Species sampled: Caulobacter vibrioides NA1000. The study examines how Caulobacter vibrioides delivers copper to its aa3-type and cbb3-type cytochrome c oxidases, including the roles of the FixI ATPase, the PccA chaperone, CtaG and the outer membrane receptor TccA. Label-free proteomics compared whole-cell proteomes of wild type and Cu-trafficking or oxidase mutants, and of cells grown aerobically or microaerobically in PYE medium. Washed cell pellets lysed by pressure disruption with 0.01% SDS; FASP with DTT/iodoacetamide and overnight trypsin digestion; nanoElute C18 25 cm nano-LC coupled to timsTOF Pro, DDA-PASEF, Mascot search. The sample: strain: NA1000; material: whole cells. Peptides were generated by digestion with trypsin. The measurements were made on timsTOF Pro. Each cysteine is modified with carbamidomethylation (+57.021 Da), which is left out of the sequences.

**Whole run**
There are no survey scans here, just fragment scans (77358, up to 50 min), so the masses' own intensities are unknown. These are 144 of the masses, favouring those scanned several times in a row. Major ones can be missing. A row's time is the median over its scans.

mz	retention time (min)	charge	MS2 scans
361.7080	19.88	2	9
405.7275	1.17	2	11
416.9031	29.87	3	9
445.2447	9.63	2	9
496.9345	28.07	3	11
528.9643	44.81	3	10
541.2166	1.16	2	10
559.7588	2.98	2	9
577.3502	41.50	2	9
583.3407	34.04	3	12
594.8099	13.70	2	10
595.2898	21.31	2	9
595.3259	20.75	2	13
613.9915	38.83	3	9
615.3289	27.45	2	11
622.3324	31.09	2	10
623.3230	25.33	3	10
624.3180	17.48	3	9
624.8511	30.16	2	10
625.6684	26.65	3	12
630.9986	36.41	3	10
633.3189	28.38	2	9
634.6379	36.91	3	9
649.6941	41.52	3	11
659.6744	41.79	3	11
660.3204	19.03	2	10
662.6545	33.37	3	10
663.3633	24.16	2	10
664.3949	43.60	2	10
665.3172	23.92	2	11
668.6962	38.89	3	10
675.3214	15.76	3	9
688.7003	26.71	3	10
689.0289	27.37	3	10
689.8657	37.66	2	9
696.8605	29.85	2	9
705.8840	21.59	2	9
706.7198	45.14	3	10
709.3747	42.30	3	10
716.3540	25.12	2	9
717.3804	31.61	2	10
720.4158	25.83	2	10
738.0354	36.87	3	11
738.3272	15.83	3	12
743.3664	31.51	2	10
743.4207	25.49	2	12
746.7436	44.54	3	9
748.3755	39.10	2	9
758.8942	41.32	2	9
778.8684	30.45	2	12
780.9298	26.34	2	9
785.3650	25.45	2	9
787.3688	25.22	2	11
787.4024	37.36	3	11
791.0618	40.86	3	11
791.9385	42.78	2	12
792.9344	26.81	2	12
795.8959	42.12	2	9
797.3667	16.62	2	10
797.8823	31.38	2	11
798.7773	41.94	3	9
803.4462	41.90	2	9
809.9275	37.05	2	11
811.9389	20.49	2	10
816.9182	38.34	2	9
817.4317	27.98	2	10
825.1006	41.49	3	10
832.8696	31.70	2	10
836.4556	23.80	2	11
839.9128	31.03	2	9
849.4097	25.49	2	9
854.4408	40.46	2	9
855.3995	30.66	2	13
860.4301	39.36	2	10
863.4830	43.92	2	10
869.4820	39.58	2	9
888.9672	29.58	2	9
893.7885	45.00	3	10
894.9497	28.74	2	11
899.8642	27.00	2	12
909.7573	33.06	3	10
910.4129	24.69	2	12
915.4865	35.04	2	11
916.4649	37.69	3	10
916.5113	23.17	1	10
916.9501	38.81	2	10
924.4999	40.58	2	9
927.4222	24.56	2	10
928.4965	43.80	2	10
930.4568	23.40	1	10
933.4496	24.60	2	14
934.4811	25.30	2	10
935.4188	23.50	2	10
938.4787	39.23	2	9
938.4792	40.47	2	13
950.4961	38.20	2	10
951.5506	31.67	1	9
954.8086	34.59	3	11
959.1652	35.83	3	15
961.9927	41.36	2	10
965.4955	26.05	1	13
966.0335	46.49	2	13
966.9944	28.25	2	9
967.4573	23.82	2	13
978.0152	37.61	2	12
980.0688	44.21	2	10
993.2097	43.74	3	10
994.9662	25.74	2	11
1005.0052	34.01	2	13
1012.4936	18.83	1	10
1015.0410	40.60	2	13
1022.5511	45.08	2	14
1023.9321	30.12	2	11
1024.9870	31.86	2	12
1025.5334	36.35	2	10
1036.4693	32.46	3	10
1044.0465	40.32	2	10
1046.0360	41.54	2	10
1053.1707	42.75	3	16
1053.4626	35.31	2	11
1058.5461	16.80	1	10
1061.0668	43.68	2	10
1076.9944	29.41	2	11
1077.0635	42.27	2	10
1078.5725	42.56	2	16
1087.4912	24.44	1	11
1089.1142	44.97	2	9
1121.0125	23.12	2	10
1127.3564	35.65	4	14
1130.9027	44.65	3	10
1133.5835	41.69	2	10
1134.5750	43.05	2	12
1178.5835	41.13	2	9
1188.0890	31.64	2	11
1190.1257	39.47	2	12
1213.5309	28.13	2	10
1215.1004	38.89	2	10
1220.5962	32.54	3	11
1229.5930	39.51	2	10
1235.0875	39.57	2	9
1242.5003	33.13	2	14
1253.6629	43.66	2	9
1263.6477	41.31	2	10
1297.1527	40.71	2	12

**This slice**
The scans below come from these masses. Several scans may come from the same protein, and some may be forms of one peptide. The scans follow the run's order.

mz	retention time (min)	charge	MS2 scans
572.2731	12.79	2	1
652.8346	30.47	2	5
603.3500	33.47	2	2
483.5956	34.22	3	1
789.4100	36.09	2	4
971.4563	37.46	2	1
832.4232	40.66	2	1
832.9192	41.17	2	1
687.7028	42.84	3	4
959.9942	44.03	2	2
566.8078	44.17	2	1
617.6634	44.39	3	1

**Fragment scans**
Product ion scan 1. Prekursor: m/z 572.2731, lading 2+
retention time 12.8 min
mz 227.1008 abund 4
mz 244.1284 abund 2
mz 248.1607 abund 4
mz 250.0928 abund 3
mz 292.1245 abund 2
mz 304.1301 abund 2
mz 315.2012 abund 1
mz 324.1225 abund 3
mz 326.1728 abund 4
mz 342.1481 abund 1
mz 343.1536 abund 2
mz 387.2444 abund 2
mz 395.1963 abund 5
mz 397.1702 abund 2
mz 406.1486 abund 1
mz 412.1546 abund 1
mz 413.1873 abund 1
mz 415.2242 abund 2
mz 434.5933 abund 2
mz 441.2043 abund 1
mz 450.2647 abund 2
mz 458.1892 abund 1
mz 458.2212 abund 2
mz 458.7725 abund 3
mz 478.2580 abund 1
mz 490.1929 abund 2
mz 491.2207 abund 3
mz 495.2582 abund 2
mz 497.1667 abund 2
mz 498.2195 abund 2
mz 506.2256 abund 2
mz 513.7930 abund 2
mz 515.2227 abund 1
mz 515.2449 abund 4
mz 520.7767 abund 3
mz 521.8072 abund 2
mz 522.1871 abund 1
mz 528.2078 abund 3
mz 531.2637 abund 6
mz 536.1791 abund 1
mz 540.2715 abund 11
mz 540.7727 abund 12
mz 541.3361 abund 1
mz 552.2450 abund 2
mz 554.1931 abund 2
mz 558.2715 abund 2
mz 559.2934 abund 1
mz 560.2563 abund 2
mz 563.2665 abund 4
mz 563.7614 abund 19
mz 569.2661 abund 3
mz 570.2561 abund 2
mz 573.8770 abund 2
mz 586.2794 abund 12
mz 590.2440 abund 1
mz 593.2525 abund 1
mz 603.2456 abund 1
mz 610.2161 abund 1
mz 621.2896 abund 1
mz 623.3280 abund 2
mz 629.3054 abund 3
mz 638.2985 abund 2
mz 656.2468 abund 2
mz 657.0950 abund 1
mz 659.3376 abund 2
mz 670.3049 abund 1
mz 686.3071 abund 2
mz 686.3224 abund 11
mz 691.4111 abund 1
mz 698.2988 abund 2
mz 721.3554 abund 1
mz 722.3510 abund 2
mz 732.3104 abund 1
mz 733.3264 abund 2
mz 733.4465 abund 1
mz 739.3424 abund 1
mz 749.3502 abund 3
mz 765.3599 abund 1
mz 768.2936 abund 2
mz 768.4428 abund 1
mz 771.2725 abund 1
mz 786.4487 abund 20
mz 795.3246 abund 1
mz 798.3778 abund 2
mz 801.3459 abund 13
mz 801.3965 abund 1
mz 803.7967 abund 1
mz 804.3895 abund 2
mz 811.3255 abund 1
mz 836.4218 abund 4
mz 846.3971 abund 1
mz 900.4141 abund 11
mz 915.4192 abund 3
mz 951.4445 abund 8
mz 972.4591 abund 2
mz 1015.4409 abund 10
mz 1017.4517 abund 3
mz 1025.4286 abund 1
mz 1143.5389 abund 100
Peptide: KDVDGAYM[Oxidation]TK
Match probability: 99%
Assigned peaks: 227.1008 -> b2-17, 244.1284 -> b2, 248.1607 -> y2, 315.2012 -> a3, 326.1728 -> b3-17, 395.1963 -> y3, 412.1546 -> YM[Oxidation]T internal, 441.2043 -> b4-17, 458.2212 -> b4, 498.2195 -> b5-17, 515.2449 -> b5, 540.2715 -> precursor-64^2, 540.7727 -> precursor-64^2+i, 563.2665 -> precursor-18^2, 563.7614 -> precursor-17^2, 569.2661 -> b6-17, 586.2794 -> b6, 629.3054 -> y5, 686.3224 -> y6, 721.3554 -> a7, 732.3104 -> b7-17, 749.3502 -> b7, 801.3459 -> y7, 900.4141 -> y8, 951.4445 -> y9-64, 1015.4409 -> y9, 1143.5389 -> precursor

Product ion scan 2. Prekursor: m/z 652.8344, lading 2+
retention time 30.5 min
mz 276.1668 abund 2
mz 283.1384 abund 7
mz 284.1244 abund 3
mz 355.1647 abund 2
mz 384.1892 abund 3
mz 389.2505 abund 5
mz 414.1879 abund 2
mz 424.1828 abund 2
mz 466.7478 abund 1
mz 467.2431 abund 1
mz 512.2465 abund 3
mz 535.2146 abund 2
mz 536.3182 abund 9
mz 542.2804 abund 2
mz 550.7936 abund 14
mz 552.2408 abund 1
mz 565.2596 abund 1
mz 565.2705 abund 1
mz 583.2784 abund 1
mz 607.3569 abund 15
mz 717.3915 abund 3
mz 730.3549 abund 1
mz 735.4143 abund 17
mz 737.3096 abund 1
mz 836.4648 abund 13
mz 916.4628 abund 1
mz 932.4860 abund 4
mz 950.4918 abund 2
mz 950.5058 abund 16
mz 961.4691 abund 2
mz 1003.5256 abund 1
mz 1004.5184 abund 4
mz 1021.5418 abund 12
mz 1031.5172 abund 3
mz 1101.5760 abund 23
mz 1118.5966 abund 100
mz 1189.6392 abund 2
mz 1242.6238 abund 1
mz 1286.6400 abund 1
Peptide: DAPANTQAFLTR
Match probability: 99%
Assigned peaks: 276.1668 -> y2, 283.1384 -> PAN internal, 284.1244 -> b3, 355.1647 -> b4, 384.1892 -> PANT internal, 389.2505 -> y3, 466.7478 -> y8-18^2, 467.2431 -> y8-17^2, 512.2465 -> PANTQ internal, 536.3182 -> y4, 550.7936 -> y10-18^2, 552.2408 -> b6-18, 607.3569 -> y5, 735.4143 -> y6, 836.4648 -> y7, 950.5058 -> y8, 1003.5256 -> y9-18, 1004.5184 -> y9-17, 1021.5418 -> y9, 1101.5760 -> y10-17, 1118.5966 -> y10, 1189.6392 -> y11

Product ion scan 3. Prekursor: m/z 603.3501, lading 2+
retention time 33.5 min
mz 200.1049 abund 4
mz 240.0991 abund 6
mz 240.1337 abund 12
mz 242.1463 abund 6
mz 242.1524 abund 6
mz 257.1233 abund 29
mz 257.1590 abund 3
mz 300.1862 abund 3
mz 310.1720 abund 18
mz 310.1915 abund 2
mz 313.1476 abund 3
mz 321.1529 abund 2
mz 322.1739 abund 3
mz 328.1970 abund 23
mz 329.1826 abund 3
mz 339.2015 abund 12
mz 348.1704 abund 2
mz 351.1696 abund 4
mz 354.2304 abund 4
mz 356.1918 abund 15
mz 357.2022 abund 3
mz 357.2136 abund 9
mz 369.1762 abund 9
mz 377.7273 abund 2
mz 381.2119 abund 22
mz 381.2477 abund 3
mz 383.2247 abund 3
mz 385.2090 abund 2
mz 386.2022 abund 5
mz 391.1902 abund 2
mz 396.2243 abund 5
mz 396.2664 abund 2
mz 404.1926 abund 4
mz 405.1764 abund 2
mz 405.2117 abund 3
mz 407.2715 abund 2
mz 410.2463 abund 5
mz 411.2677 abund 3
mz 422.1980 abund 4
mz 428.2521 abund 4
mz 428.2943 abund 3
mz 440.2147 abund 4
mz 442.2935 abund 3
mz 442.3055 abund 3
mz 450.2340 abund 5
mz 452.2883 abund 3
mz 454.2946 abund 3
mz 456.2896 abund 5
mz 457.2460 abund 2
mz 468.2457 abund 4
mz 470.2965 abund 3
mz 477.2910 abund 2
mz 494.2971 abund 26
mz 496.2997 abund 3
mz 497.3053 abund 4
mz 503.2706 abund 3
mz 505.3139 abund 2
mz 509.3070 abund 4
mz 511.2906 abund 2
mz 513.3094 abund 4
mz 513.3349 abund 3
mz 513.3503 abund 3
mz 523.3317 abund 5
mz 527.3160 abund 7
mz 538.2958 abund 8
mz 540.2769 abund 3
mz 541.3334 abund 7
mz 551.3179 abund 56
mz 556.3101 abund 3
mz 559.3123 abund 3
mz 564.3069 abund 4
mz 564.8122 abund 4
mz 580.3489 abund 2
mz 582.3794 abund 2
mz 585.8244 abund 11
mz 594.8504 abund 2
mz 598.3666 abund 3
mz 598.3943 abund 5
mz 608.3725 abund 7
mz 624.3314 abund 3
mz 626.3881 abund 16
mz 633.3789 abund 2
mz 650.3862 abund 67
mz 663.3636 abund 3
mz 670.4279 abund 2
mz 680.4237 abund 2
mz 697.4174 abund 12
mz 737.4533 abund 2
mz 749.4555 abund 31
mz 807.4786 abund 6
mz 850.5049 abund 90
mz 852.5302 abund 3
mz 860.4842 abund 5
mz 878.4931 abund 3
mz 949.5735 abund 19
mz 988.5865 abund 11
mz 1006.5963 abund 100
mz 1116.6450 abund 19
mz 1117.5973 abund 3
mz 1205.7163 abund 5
Peptide: AQGVTVVGIAYK
Match probability: 99%
Assigned peaks: 200.1049 -> b2, 240.0991 -> b3-17, 257.1233 -> b3, 310.1720 -> y2, 328.1970 -> a4, 356.1918 -> b4, 357.2136 -> GVTV internal, 381.2119 -> y3, 386.2022 -> QGVT internal, 405.2117 -> GIAY internal, 440.2147 -> b5-17, 457.2460 -> b5, 494.2971 -> y4, 538.2958 -> b6-18, 551.3179 -> y5, 556.3101 -> b6, 559.3123 -> y11-17^2, 650.3862 -> y6, 749.4555 -> y7, 807.4786 -> b9-18, 850.5049 -> y8, 949.5735 -> y9, 988.5865 -> y10-18, 1006.5963 -> y10, 1116.6450 -> y11-18

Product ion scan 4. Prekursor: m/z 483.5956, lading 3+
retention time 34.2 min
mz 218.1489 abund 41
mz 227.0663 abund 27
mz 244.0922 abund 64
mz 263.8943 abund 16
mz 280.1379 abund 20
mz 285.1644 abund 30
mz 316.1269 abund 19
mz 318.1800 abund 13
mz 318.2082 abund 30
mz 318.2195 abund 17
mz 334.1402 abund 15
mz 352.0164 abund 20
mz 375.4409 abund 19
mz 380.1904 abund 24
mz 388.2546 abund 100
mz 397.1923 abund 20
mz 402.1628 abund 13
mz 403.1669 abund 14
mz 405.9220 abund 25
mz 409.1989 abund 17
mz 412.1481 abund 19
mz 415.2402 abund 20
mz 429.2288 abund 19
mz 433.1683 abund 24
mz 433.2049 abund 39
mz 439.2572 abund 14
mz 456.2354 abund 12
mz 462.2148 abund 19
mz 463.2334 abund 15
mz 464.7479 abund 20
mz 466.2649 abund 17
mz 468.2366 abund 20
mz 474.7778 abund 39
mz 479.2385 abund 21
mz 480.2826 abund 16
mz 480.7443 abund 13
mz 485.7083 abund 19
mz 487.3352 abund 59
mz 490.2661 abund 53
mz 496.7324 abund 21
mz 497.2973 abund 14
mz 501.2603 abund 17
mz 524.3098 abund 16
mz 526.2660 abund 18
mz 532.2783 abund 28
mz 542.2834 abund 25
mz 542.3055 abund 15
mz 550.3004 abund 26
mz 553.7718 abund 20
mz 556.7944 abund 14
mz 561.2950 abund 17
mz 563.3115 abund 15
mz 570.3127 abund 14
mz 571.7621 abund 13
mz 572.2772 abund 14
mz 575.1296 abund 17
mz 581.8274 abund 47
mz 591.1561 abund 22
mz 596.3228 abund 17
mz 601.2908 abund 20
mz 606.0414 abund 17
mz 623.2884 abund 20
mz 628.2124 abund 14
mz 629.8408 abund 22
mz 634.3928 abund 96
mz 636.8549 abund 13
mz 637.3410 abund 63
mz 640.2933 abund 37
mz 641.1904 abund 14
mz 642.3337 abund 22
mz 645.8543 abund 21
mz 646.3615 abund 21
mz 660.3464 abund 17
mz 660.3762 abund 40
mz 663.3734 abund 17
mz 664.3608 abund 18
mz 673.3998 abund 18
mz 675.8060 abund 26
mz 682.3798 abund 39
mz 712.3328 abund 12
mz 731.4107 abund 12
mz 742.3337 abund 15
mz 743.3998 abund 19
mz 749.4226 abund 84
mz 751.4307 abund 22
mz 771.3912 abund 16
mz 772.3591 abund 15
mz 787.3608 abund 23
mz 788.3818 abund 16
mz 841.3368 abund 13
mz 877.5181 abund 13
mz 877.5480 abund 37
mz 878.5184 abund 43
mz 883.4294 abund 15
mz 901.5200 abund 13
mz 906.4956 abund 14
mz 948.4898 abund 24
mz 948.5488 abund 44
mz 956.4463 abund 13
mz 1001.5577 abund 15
Peptide: SAQDVAKDFVAVAK
Match probability: 99%
Assigned peaks: 218.1489 -> y2, 318.1800 -> FVA internal, 388.2546 -> y4, 402.1628 -> b4, 433.2049 -> DFVA internal, 439.2572 -> y8^2, 466.2649 -> y9-17^2, 474.7778 -> y9^2, 490.2661 -> KDFV internal, 524.3098 -> y10^2, 572.2772 -> b6, 581.8274 -> y11^2, 634.3928 -> y6, 636.8549 -> y12-18^2, 637.3410 -> y12-17^2, 645.8543 -> y12^2, 646.3615 -> y12^2+i, 731.4107 -> y7-18, 749.4226 -> y7, 877.5181 -> y8, 948.5488 -> y9

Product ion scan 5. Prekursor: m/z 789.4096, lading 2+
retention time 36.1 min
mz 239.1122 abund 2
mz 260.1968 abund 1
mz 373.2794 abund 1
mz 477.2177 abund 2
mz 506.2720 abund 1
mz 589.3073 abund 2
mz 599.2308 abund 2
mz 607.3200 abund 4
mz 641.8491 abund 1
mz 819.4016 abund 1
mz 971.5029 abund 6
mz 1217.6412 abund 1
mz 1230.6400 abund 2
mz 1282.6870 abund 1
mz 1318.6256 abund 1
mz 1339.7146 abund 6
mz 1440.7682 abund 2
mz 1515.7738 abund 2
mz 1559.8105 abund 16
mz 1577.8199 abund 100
Peptide: HTGPLTPDAAEDLLK
Match probability: 99%
Assigned peaks: 239.1122 -> b2, 260.1968 -> y2, 373.2794 -> y3, 506.2720 -> b5, 589.3073 -> b6-18, 607.3200 -> b6, 641.8491 -> y12^2, 819.4016 -> b8, 971.5029 -> y9, 1282.6870 -> y12, 1318.6256 -> b13, 1339.7146 -> y13, 1440.7682 -> y14, 1577.8199 -> precursor

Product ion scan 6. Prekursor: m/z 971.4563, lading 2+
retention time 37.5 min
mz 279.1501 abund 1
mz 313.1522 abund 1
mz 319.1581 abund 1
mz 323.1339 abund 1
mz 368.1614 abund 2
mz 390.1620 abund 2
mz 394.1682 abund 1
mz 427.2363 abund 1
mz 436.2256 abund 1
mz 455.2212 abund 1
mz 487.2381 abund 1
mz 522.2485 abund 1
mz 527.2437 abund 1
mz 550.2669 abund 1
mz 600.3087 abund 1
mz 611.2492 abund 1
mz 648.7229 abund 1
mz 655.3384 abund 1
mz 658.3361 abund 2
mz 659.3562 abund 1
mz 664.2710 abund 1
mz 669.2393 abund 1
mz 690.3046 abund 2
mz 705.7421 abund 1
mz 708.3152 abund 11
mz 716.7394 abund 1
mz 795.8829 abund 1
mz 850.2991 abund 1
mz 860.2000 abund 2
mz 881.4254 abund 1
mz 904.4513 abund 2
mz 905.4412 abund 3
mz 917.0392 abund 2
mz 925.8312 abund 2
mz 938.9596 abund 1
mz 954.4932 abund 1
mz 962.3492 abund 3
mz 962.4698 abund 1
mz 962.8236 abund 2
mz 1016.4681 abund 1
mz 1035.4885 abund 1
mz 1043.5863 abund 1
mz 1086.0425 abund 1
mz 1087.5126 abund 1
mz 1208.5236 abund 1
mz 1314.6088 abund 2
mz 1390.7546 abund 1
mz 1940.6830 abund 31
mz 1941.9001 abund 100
Peptide: FGFYLGSHEPVPYEGDK
Match probability: 90%
Assigned peaks: 455.2212 -> b8^2, 795.8829 -> y14^2, 904.4513 -> y8, 1016.4681 -> y9-17, 1314.6088 -> y12

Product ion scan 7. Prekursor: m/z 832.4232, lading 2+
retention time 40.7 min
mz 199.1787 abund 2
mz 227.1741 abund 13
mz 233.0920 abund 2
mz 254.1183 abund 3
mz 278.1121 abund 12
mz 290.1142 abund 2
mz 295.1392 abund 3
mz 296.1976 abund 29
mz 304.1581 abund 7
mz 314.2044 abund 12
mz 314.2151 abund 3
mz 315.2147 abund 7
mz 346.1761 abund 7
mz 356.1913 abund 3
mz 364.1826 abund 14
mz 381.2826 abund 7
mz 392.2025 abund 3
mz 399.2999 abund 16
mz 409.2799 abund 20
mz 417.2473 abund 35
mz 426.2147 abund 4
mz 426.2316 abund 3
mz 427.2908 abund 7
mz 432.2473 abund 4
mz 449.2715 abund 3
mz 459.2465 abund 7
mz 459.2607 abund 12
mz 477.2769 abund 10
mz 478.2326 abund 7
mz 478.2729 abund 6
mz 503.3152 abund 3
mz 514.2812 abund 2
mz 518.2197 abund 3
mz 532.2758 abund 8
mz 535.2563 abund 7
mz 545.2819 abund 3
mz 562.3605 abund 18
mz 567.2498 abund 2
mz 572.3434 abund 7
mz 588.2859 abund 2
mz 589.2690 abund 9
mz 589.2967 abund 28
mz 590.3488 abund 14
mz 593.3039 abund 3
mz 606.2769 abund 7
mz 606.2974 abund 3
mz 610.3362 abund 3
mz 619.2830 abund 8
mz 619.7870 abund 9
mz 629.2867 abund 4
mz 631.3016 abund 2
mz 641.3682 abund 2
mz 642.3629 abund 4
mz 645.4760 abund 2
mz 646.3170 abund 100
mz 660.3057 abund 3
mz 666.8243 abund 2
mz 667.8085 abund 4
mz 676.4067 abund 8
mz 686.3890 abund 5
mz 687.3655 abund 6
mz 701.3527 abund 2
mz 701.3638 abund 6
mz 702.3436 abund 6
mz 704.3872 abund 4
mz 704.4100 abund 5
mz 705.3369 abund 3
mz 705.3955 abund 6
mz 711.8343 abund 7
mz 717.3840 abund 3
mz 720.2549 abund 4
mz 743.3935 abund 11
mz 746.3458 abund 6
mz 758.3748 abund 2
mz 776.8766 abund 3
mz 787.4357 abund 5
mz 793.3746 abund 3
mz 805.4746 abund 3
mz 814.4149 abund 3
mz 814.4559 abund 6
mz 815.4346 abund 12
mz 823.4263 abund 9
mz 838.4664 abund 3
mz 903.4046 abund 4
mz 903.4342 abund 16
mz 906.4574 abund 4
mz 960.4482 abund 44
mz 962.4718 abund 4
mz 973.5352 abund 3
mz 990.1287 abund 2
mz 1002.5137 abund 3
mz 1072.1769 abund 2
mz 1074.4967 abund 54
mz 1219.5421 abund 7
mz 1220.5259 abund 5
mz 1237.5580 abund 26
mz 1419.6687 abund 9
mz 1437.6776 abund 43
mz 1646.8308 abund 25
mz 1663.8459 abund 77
Peptide: LLSLYNGAWGGDIER
Match probability: 99%
Assigned peaks: 199.1787 -> a2, 227.1741 -> b2, 278.1121 -> YN internal, 296.1976 -> b3-18, 304.1581 -> y2, 314.2044 -> b3, 409.2799 -> b4-18, 417.2473 -> y3, 427.2908 -> b4, 478.2326 -> SLYN internal, 532.2758 -> y4, 562.3605 -> a5, 572.3434 -> b5-18, 589.2967 -> y5, 590.3488 -> b5, 619.2830 -> y11^2, 619.7870 -> y11^2+i, 629.2867 -> y6-17, 646.3170 -> y6, 666.8243 -> y12-18^2, 676.4067 -> a6, 686.3890 -> b6-18, 687.3655 -> b6-17, 704.3872 -> b6, 814.4559 -> b8-18, 815.4346 -> b8-17, 823.4263 -> precursor-18^2, 903.4342 -> y8, 960.4482 -> y9, 1074.4967 -> y10, 1219.5421 -> y11-18, 1220.5259 -> y11-17, 1237.5580 -> y11, 1419.6687 -> y13-18, 1437.6776 -> y13, 1663.8459 -> precursor

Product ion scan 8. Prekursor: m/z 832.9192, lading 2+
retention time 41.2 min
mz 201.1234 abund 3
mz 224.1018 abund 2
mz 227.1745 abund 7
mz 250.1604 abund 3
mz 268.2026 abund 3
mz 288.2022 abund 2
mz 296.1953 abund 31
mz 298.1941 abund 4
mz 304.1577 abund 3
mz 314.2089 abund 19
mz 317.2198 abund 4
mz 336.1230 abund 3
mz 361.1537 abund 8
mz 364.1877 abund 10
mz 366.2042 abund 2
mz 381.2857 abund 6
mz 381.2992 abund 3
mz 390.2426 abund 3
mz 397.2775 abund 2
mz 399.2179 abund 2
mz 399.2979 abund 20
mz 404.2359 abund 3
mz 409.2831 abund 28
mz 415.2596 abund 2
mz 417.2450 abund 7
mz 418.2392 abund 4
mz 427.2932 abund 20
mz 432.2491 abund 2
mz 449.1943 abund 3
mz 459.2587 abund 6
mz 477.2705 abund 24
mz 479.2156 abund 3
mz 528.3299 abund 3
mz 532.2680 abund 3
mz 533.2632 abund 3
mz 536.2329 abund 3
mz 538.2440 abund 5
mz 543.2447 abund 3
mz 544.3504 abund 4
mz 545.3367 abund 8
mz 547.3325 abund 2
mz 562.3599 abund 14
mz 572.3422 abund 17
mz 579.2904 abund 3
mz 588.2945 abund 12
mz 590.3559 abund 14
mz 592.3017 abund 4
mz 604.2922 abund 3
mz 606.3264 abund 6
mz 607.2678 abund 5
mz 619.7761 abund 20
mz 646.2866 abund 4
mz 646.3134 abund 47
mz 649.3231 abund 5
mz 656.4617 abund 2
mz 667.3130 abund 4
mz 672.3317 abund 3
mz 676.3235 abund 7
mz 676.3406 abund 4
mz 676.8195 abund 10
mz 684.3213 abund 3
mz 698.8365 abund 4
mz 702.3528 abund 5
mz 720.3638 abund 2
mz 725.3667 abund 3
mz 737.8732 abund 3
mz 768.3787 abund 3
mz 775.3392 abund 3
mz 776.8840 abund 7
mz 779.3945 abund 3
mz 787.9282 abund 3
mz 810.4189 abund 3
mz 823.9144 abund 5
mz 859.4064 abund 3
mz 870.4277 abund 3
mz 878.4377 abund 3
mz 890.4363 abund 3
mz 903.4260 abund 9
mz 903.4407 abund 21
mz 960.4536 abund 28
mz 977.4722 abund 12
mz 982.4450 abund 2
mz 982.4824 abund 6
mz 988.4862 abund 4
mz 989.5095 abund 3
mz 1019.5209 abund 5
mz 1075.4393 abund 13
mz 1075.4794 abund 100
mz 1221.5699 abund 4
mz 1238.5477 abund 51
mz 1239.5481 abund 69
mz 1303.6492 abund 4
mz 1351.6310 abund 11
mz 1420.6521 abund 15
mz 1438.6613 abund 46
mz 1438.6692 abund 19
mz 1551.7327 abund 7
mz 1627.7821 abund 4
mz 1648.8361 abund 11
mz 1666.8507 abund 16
Against scan 7, the neutral mass is about 0.99 Da heavier. Recurring here: scan 7's b4, b5, y2, y3, y4, y6, y8 and y9. Shifted by that mass, divided by the ion's charge: that scan's y10 to 1075.4794, y11 to 1238.5477, y11^2 to 619.7761, y13 to 1438.6613.
Peptide: LLSLYN[Deamidated]GAWGGDIER
Match probability: 99%
Assigned peaks: 201.1234 -> LS internal, 227.1745 -> b2, 296.1953 -> b3-18, 304.1577 -> y2, 314.2089 -> b3, 364.1877 -> SLY internal, 399.2979 -> a4, 409.2831 -> b4-18, 417.2450 -> y3, 427.2932 -> b4, 477.2705 -> LSLY internal, 479.2156 -> SLYN[Deamidated] internal, 532.2680 -> y4, 538.2440 -> y10^2, 562.3599 -> a5, 572.3422 -> b5-18, 590.3559 -> b5, 619.7761 -> y11^2, 646.3134 -> y6, 667.3130 -> y12-18^2, 676.3235 -> y12^2, 676.8195 -> y12^2+i, 823.9144 -> precursor-18^2, 903.4260 -> y8, 960.4536 -> y9, 1019.5209 -> b9, 1075.4794 -> y10, 1238.5477 -> y11, 1239.5481 -> y11+i, 1351.6310 -> y12, 1420.6521 -> y13-18, 1438.6613 -> y13, 1551.7327 -> y14

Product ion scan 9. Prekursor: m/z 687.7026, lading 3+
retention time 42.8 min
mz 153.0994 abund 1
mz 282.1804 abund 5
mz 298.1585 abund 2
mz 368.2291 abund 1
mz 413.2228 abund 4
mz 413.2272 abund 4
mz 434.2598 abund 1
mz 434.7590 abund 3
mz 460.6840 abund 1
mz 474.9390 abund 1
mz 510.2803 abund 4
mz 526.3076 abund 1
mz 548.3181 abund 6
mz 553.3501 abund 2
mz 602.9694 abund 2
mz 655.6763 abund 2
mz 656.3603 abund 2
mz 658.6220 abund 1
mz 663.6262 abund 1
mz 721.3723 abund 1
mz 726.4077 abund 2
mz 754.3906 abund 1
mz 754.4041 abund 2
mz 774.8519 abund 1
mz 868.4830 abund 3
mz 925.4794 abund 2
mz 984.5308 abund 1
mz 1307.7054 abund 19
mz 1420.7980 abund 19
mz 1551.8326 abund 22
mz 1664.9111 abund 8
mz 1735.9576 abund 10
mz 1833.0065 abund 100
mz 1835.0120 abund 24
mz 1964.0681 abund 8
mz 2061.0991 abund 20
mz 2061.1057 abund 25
Peptide: PMPALMLPDLDTGRPAPLR
Match probability: 99%
Assigned peaks: 282.1804 -> PAL internal, 298.1585 -> a3, 368.2291 -> y3-17, 413.2228 -> MPAL internal, 434.2598 -> y8^2, 510.2803 -> b5, 526.3076 -> PALML internal, 548.3181 -> y10^2, 553.3501 -> y5, 726.4077 -> a7, 754.4041 -> b7, 868.4830 -> y16^2, 1307.7054 -> y12, 1420.7980 -> y13, 1551.8326 -> y14, 1664.9111 -> y15, 1735.9576 -> y16, 1833.0065 -> y17, 1964.0681 -> y18, 2061.1057 -> precursor

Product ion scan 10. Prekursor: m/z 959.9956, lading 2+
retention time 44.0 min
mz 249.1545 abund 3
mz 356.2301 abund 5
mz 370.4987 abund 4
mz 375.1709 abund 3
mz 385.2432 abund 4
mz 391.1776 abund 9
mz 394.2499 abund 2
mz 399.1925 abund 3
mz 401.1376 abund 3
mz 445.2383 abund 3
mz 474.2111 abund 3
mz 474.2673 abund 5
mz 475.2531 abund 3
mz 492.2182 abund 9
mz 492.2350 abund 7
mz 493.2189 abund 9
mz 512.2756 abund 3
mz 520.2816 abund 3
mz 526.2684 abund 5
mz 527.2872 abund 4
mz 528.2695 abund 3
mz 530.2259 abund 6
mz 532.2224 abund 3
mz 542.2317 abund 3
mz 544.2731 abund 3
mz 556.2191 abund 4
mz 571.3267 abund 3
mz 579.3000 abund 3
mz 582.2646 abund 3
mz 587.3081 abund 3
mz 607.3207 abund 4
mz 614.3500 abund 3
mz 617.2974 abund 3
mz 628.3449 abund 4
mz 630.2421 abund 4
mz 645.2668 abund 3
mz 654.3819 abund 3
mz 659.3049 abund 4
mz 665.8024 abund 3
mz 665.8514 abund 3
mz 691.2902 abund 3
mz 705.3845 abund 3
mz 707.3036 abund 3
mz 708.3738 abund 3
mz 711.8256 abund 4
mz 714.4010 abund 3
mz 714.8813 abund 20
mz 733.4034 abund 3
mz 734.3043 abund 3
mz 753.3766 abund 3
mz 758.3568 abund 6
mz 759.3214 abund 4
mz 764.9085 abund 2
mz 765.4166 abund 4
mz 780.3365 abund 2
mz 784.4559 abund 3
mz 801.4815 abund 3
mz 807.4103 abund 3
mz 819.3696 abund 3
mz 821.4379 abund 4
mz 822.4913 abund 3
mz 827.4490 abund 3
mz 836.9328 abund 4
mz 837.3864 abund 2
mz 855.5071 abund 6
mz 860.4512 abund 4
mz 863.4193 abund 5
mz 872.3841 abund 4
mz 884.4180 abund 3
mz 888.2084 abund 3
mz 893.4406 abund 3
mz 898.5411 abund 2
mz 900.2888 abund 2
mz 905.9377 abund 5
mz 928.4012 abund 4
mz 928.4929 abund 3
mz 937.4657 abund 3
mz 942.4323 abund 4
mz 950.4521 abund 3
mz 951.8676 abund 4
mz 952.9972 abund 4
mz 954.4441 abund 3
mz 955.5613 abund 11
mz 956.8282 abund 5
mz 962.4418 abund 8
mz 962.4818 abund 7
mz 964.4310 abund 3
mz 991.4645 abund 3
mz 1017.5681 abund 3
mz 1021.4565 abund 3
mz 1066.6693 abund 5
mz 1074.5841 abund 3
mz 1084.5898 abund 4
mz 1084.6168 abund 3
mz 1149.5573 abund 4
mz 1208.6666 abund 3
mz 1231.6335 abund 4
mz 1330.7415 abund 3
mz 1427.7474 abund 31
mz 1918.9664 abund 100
Peptide: FGWTPVM[Oxidation]EGPTIIGLER
Match probability: 99%
Assigned peaks: 391.1776 -> b3, 474.2111 -> b4-18, 474.2673 -> y4, 492.2182 -> b4, 607.3207 -> y11-18^2, 665.8514 -> y12^2, 705.3845 -> y13-18^2, 764.9085 -> y14^2, 765.4166 -> y14^2+i, 784.4559 -> y7-17, 801.4815 -> y7, 898.5411 -> y8, 955.5613 -> y9, 964.4310 -> b8, 1021.4565 -> b9, 1084.5898 -> y10, 1231.6335 -> y11, 1427.7474 -> y13, 1918.9664 -> precursor

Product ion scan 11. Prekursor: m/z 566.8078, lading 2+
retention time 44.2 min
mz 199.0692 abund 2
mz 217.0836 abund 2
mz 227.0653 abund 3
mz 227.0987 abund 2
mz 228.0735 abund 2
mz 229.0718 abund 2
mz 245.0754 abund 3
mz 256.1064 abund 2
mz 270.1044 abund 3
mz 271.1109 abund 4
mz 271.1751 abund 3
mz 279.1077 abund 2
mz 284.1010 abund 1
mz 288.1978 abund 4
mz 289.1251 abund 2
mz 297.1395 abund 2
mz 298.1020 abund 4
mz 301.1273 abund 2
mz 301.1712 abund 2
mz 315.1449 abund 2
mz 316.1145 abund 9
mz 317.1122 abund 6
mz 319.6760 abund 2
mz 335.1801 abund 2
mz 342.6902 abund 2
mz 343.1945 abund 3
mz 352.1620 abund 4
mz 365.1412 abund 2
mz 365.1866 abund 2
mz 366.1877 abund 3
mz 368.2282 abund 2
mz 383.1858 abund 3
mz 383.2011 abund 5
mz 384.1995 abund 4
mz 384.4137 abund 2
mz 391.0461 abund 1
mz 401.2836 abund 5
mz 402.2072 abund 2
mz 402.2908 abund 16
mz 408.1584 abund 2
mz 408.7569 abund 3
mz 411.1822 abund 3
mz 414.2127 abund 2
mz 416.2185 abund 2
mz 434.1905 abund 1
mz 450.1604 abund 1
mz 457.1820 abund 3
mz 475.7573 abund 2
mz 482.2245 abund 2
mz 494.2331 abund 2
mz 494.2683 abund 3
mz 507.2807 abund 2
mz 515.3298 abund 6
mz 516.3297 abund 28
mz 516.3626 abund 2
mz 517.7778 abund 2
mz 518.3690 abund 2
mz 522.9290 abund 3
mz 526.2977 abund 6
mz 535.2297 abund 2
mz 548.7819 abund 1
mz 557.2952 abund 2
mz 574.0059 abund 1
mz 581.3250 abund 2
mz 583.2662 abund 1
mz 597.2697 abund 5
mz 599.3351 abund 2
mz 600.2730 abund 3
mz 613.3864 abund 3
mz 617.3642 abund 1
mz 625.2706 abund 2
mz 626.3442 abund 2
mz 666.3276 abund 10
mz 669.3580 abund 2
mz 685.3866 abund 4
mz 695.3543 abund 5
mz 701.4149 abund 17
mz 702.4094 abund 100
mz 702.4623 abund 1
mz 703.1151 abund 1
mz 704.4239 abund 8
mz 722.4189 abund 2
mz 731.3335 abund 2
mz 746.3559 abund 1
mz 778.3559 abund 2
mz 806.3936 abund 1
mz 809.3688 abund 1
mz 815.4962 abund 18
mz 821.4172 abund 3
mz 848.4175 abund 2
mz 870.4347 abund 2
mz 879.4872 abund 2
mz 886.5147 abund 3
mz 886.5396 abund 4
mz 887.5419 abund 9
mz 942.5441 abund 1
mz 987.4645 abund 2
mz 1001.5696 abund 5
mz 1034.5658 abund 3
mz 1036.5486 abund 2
Peptide: unassigned

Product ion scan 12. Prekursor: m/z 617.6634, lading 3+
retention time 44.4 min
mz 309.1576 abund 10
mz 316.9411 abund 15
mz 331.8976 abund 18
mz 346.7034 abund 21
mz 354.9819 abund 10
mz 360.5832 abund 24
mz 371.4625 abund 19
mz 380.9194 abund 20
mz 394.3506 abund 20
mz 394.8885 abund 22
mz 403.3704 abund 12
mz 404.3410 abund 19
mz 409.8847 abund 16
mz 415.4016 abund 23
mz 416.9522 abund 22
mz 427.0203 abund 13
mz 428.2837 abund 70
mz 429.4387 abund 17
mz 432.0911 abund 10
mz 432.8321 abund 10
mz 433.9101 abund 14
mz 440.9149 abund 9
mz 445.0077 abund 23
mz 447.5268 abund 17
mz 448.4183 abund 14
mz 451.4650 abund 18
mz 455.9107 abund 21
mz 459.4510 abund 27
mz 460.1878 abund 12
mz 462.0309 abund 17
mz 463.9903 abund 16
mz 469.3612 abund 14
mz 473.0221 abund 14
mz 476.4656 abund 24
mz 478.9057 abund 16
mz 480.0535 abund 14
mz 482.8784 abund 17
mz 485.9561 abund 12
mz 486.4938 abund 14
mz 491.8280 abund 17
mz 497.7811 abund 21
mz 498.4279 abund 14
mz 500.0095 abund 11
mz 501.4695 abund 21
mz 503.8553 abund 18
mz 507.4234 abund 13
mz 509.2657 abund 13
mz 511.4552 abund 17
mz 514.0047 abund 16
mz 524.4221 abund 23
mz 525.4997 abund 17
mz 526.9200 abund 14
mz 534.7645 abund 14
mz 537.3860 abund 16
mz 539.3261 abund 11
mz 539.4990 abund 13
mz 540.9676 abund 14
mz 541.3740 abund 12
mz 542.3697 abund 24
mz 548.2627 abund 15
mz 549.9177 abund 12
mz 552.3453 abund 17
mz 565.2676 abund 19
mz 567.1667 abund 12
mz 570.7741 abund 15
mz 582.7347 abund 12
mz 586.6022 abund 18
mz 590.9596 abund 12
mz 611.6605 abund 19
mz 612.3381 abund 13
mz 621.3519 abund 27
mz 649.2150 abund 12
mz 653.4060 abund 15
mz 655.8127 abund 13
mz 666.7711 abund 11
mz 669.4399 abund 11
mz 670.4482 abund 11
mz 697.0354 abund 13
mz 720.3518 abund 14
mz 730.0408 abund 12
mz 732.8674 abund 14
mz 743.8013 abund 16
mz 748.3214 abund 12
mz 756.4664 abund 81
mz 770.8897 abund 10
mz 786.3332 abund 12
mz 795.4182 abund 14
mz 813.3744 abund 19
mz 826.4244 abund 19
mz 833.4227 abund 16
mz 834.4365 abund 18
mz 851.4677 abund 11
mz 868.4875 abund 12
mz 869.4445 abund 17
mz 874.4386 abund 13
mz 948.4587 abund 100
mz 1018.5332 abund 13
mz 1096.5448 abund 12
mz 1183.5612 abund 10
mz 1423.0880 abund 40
Peptide: LAWHLPDDFSQLPLAK
Match probability: 99%
Assigned peaks: 428.2837 -> y4, 541.3740 -> y5, 548.2627 -> b9^2, 611.6605 -> precursor-18^3, 621.3519 -> b5, 655.8127 -> b11^2, 669.4399 -> y6, 756.4664 -> y7, 833.4227 -> b7, 869.4445 -> y15^2, 948.4587 -> b8

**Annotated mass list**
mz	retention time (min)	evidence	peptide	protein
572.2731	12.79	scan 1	KDVDGAYM[Oxidation]TK	KRT1 of Homo sapiens (or a close relative), a contaminant
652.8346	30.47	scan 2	DAPANTQAFLTR	Thiol:disulfide interchange protein tlpA (A0A0H3CED5)
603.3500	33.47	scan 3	AQGVTVVGIAYK	Thiol:disulfide interchange protein tlpA (A0A0H3CED5)
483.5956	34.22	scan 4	SAQDVAKDFVAVAK	Glutamate--cysteine ligase (A0A0H3CDJ0)
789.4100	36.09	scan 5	HTGPLTPDAAEDLLK	Thiol:disulfide interchange protein tlpA (A0A0H3CED5)
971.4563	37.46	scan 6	FGFYLGSHEPVPYEGDK	Glutamate--cysteine ligase (A0A0H3CDJ0)
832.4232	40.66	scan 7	LLSLYNGAWGGDIER	Glutamate--cysteine ligase (A0A0H3CDJ0)
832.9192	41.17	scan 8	LLSLYN[Deamidated]GAWGGDIER	Glutamate--cysteine ligase (A0A0H3CDJ0)
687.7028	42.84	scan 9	PMPALMLPDLDTGRPAPLR	Thiol:disulfide interchange protein tlpA (A0A0H3CED5)
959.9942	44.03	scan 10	FGWTPVM[Oxidation]EGPTIIGLER	Glutamate--cysteine ligase (A0A0H3CDJ0)
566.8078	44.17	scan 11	unlabelled	-
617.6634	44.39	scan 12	LAWHLPDDFSQLPLAK	Uncharacterized protein (A0A0H3C5Z0)

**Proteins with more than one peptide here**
- Scans 2, 3, 5 and 9: 4 peptides of Thiol:disulfide interchange protein tlpA (CCNA_03788, A0A0H3CED5). These scans cover residues 40-58, 89-112 and 153-167 of its 170 residues.
- Scans 4, 6, 7, 8 and 10: 4 peptides of Glutamate--cysteine ligase (CCNA_03527, A0A0H3CDJ0). These scans cover residues 40-56, 68-84, 382-395 and 432-446 of its 453 residues.